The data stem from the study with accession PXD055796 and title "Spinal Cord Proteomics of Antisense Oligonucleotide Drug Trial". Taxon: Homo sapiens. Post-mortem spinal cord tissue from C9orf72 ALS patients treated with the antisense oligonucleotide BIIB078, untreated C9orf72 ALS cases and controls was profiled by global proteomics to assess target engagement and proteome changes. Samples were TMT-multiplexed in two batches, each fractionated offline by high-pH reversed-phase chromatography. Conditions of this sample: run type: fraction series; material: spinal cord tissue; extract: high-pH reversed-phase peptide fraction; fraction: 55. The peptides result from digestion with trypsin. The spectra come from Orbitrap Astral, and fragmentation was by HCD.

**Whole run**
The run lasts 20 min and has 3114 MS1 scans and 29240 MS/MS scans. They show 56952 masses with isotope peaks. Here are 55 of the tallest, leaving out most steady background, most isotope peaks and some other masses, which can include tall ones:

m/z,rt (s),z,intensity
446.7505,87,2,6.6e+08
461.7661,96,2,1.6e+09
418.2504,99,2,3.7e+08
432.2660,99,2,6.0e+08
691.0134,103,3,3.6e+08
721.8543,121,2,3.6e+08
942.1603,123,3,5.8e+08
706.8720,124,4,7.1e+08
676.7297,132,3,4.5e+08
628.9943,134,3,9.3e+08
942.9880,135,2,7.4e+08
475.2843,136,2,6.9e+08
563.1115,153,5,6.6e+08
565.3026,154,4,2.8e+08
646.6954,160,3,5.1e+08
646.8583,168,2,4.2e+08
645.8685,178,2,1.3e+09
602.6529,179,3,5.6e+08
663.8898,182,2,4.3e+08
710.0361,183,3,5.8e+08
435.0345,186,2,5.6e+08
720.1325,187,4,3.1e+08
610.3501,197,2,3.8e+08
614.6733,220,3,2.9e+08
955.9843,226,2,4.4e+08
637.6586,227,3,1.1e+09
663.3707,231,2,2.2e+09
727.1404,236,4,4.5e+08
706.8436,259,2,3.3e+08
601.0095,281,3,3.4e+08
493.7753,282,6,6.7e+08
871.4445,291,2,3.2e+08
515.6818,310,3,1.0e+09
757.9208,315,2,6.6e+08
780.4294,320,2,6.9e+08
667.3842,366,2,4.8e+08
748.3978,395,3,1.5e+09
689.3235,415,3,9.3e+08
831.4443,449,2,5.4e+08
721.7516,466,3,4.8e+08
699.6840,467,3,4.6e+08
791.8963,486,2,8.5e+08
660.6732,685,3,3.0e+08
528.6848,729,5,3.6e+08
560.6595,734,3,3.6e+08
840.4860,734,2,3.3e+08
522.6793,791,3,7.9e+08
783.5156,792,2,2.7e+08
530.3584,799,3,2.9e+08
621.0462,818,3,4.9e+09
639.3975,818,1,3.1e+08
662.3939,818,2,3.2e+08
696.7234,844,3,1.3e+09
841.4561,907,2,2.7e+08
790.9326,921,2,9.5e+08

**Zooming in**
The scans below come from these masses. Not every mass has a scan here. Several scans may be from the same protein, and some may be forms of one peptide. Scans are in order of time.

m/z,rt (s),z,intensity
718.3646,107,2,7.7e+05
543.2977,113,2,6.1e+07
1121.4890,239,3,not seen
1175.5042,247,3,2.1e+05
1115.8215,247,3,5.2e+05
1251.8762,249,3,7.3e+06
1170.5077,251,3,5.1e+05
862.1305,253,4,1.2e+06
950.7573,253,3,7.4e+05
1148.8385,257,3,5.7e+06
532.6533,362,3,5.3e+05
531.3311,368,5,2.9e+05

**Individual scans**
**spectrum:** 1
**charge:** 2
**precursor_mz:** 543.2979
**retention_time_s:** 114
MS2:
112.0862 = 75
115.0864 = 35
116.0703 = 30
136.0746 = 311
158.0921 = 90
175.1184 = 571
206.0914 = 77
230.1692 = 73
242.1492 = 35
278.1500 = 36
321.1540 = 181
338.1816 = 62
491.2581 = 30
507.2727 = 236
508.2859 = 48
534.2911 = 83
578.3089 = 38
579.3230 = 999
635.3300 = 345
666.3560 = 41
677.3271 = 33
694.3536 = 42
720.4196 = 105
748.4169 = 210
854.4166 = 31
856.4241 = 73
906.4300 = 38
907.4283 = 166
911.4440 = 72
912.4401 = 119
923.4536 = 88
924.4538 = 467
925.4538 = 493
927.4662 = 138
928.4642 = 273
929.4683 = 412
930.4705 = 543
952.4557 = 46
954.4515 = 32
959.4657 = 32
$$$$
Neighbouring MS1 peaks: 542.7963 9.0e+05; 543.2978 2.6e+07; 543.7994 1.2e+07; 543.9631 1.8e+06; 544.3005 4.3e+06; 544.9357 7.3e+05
Annotation:
y1 +R: 175.12
y2 +Y: 338.18
y4 +GL: 508.29
y5 +A: 579.32
y6 +D: 694.35
b2 +[TMTpro]-SD: 507.27
b3 +A: 578.31
b4 +G: 635.33
b5 +L: 748.42
y1-NH3: 158.09
y2-NH3: 321.15
y4-NH3: 491.26
y6-NH3: 677.33
a5: 720.42
prec-H2O++: 534.29
int. AGL: 242.15
R-NH3 immonium: 112.09
Y immonium: 136.07
Putative IDs:
1) [TMTpro]-SDAGLYR 0.99

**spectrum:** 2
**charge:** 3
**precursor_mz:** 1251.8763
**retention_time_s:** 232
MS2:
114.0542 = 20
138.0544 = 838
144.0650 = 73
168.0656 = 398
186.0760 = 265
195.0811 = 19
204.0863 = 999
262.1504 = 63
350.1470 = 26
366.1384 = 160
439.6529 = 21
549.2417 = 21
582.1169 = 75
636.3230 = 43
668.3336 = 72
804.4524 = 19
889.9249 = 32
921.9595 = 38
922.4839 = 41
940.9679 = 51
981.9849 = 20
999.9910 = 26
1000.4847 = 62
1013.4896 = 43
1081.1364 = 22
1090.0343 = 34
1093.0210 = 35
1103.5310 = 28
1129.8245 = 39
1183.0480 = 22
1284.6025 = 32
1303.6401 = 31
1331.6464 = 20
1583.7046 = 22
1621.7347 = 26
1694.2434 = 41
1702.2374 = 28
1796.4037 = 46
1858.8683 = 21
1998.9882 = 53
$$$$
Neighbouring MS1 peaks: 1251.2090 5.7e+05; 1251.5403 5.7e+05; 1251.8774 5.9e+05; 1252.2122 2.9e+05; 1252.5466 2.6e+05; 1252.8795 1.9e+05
Annotation: no ion series assigned
Putative IDs: none found

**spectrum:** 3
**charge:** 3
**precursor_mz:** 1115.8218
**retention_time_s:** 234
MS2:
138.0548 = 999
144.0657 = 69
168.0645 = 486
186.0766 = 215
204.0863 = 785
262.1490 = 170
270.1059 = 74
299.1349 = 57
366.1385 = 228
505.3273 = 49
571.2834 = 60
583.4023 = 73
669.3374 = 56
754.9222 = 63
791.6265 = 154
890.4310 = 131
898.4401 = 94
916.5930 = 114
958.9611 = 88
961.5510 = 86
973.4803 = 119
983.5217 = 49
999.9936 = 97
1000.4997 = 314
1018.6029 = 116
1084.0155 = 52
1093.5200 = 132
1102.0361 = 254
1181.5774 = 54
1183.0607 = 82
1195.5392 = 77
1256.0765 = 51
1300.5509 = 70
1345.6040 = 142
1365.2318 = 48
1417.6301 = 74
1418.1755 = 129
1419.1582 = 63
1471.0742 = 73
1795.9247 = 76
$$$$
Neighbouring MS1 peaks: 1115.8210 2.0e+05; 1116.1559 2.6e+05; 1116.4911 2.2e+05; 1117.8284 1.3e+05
Annotation:
y2 +SR: 262.15
y5 +PPD: 571.28
y9: 973.48
HexNAc fragment oxonium: 138.05
HexNAc fragment oxonium: 144.07
HexNAc-2H2O oxonium: 168.06
HexNAc-H2O oxonium: 186.08
HexNAc oxonium: 204.09
HexHexNAc oxonium: 366.14
Y0++: 898.44
Y1++: 999.99
Y0: 1795.92
Putative IDs:
1) [TMTpro]-FENQTGFPPPDSR plus an N-glycan near 1550 Da; its composition is open 0.90

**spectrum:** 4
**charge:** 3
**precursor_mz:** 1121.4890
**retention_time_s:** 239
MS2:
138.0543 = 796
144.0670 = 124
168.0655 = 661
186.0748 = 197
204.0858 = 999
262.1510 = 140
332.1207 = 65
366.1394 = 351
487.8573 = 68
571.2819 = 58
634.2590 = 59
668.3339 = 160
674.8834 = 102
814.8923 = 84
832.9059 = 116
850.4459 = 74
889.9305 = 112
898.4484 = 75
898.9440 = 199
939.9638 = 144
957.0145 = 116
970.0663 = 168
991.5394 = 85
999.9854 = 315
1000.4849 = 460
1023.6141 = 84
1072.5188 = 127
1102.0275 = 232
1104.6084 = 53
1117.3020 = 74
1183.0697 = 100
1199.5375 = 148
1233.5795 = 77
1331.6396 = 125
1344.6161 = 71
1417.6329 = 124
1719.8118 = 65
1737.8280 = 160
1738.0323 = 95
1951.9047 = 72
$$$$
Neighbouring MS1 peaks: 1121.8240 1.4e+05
Annotation:
y2 +SR: 262.15
y5 +PPD: 571.28
y6 +P: 668.33
y12: 1344.62
HexNAc fragment oxonium: 138.05
HexNAc fragment oxonium: 144.07
HexNAc-2H2O oxonium: 168.07
HexNAc-H2O oxonium: 186.07
HexNAc oxonium: 204.09
HexHexNAc oxonium: 366.14
Y0++: 898.45
Y1++: 999.99
Y1++ M+1: 1000.48
Putative IDs:
1) [TMTpro]-FENQTGFPPPDSR, glycosylated (about 1566 Da of glycan, composition uncertain), taking the precursor as the M+1 isotope peak 0.90

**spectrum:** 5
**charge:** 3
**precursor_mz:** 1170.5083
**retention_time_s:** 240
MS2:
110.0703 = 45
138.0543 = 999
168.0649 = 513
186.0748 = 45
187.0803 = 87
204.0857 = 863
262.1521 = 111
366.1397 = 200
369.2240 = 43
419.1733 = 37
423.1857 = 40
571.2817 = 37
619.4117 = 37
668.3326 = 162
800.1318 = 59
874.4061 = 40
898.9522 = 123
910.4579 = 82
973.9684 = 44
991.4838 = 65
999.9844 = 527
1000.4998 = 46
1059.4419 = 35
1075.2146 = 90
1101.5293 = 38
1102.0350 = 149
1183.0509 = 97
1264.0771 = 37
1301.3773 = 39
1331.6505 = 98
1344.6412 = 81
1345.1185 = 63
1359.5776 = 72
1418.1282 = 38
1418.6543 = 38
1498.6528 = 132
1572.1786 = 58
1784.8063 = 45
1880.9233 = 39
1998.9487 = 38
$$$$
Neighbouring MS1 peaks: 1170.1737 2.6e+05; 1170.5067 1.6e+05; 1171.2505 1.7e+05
Annotation: no ion series assigned
Putative IDs: not identified

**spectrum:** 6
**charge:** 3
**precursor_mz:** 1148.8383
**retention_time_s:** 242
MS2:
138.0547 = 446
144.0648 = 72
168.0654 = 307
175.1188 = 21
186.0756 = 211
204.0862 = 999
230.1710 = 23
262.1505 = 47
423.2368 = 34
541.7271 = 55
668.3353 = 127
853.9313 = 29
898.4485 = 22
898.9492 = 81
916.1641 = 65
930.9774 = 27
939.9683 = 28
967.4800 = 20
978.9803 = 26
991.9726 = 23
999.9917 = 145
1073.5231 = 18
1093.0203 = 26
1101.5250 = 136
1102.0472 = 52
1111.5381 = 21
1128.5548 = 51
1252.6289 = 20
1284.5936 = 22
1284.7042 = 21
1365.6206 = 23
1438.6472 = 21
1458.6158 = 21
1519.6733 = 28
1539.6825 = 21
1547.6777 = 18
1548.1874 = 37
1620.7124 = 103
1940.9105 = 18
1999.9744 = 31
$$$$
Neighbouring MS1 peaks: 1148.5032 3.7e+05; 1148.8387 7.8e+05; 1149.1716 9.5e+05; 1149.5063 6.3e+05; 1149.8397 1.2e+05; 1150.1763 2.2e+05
Annotation:
y1 +R: 175.12
y2 +S: 262.15
y6: 668.34
y10: 1101.53
b7: 1128.55
b7-NH3: 1111.54
HexNAc fragment oxonium: 138.05
HexNAc fragment oxonium: 144.06
HexNAc-2H2O oxonium: 168.07
HexNAc-H2O oxonium: 186.08
HexNAc oxonium: 204.09
Y0++: 898.45
Y1++: 999.99
Putative IDs:
1) [TMTpro]-FENQTGFPPPDSR, glycosylated (about 1648 Da of glycan, composition uncertain), taking the precursor as the M+1 isotope peak 0.90

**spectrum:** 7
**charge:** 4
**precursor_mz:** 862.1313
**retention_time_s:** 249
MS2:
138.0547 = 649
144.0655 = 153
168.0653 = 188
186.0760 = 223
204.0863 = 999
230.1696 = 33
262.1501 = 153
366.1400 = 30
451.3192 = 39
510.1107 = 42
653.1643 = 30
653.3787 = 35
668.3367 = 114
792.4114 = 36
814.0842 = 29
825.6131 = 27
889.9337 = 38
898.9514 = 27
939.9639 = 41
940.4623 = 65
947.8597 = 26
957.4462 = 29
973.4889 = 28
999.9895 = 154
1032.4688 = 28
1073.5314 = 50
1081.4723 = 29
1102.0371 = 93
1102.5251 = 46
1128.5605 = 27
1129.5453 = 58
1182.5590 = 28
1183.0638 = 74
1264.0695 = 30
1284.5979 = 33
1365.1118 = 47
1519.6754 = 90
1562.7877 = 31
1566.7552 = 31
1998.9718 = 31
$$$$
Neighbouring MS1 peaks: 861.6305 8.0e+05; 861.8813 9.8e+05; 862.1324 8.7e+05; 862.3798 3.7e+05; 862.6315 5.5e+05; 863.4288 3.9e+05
Annotation:
y2 +SR: 262.15
y6: 668.34
y9 +TGF: 973.49
b7: 1128.56
HexNAc fragment oxonium: 138.05
HexNAc fragment oxonium: 144.07
HexNAc-2H2O oxonium: 168.07
HexNAc-H2O oxonium: 186.08
HexNAc oxonium: 204.09
HexHexNAc oxonium: 366.14
Y1++: 999.99
Y3++: 1182.56
Y1: 1998.97
Y3++ M+1: 1183.06
Putative IDs:
1) [TMTpro]-FENQTGFPPPDSR with an N-glycan of about 1648 Da, composition not settled, taking the precursor as the M+2 isotope peak 0.90

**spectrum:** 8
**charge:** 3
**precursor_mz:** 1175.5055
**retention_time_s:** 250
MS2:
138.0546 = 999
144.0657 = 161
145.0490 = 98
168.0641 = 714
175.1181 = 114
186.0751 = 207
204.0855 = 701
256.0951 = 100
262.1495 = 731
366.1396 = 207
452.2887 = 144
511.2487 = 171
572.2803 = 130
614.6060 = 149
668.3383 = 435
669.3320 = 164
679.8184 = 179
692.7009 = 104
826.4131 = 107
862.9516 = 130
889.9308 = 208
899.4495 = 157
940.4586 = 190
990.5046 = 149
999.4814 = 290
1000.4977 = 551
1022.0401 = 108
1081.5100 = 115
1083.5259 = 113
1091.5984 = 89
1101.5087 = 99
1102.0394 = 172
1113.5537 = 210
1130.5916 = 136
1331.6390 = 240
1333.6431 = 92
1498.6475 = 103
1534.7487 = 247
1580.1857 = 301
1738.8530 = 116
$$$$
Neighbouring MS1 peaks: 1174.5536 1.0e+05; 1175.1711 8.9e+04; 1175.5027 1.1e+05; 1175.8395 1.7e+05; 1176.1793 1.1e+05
Annotation: no ion series assigned
Putative IDs: no confident match

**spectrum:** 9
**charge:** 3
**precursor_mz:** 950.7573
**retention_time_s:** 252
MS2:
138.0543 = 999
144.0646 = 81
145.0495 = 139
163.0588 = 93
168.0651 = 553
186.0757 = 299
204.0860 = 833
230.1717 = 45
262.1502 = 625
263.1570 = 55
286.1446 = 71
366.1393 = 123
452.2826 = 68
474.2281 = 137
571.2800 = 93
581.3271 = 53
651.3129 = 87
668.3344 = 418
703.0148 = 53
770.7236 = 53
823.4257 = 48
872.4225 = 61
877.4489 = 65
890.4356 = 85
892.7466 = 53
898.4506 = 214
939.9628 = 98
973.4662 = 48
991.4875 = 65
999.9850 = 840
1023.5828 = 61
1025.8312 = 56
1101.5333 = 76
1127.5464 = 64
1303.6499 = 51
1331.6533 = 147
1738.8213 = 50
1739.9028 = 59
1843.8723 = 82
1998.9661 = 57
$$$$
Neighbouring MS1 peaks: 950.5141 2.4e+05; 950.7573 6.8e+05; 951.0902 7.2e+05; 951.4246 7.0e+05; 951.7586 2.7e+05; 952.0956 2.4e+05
Annotation:
y2 +SR: 262.15
y4 +PD: 474.23
y5 +P: 571.28
y5++: 286.14
y6 +P: 668.33
y8 +GF: 872.42
y9 +T: 973.47
y10 +Q: 1101.53
b1 +[TMTpro]-F: 452.28
b2 +E: 581.33
b4 +NQ: 823.43
y6-NH3: 651.31
HexNAc fragment oxonium: 138.05
HexNAc fragment oxonium: 144.06
HexNAc-2H2O oxonium: 168.07
HexNAc-H2O oxonium: 186.08
HexNAc oxonium: 204.09
HexHexNAc oxonium: 366.14
Y0++: 898.45
Y1++: 999.99
Y1: 1998.97
Putative IDs:
1) [TMTpro]-FEN[Glycan:HexNAc2Hex4]QTGFPPPDSR 0.90

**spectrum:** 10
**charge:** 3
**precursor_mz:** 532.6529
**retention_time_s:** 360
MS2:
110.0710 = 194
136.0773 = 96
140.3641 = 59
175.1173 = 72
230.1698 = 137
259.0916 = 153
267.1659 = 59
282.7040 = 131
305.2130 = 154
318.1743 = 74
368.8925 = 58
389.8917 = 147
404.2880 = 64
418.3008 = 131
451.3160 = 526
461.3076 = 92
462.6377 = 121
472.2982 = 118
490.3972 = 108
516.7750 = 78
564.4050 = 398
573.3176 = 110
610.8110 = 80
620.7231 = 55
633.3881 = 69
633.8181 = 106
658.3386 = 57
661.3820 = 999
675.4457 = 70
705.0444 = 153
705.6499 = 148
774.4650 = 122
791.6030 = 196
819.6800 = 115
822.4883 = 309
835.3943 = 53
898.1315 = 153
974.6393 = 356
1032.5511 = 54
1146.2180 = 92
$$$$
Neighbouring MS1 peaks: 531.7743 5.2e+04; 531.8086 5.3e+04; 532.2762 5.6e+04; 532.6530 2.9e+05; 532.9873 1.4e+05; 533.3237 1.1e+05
Annotation:
y1 +K[TMTpro]: 451.32
y2 +I: 564.41
y2++: 282.70
y4 +EE: 822.49
b3 +[TMTpro]-QDI: 661.38
b4 +L: 774.47
b6 +EE: 1032.55
a3: 633.39
int. EE: 259.09
cleaved tag: 305.21
Putative IDs:
1) [TMTpro]-QDILEEIK[TMTpro] 0.90

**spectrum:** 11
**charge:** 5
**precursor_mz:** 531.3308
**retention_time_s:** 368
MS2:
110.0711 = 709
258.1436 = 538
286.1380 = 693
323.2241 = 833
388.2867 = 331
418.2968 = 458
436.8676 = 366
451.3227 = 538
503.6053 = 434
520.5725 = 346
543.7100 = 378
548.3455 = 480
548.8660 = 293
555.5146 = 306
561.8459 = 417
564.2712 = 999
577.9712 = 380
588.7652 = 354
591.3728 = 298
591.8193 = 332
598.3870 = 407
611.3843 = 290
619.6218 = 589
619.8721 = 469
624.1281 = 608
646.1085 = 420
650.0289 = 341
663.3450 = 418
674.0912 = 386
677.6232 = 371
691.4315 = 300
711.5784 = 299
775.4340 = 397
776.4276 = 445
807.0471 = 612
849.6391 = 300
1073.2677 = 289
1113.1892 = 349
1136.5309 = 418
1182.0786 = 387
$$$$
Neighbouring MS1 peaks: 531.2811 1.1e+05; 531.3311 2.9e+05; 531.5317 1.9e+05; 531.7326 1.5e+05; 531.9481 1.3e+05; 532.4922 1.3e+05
Annotation: no ion series assigned
Putative IDs: none found

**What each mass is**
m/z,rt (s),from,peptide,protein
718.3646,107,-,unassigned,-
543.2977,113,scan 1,[TMTpro]-SDAGLYR,VCAN (or a close relative)
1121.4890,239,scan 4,"[TMTpro]-FENQTGFPPPDSR, glycosylated (about 1566 Da of glycan, composition uncertain), taking the precursor as the M+1 isotope peak",VCAN
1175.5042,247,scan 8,unassigned,-
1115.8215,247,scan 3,[TMTpro]-FENQTGFPPPDSR carrying about 1550 Da of N-glycan of unsettled composition,VCAN
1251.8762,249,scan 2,unassigned,-
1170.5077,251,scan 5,unassigned,-
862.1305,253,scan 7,"[TMTpro]-FENQTGFPPPDSR carrying about 1648 Da of N-glycan of unsettled composition, taking the precursor as the M+2 isotope peak",VCAN
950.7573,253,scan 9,[TMTpro]-FEN[Glycan:HexNAc2Hex4]QTGFPPPDSR,VCAN
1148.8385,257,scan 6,"[TMTpro]-FENQTGFPPPDSR with an N-glycan of about 1648 Da, composition not settled, taking the precursor as the M+1 isotope peak",VCAN
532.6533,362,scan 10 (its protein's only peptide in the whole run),[TMTpro]-QDILEEIK[TMTpro],POP1 (rests on one peptide)
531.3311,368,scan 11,unassigned,-

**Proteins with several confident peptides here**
- Scans 1, 3, 4, 6, 7 and 9: 2 peptides of Versican core protein (VCAN, P13611). These scans cover residues 123-129 and 328-340 of its 3396 residues. 1 of the peptides could also come from a close relative.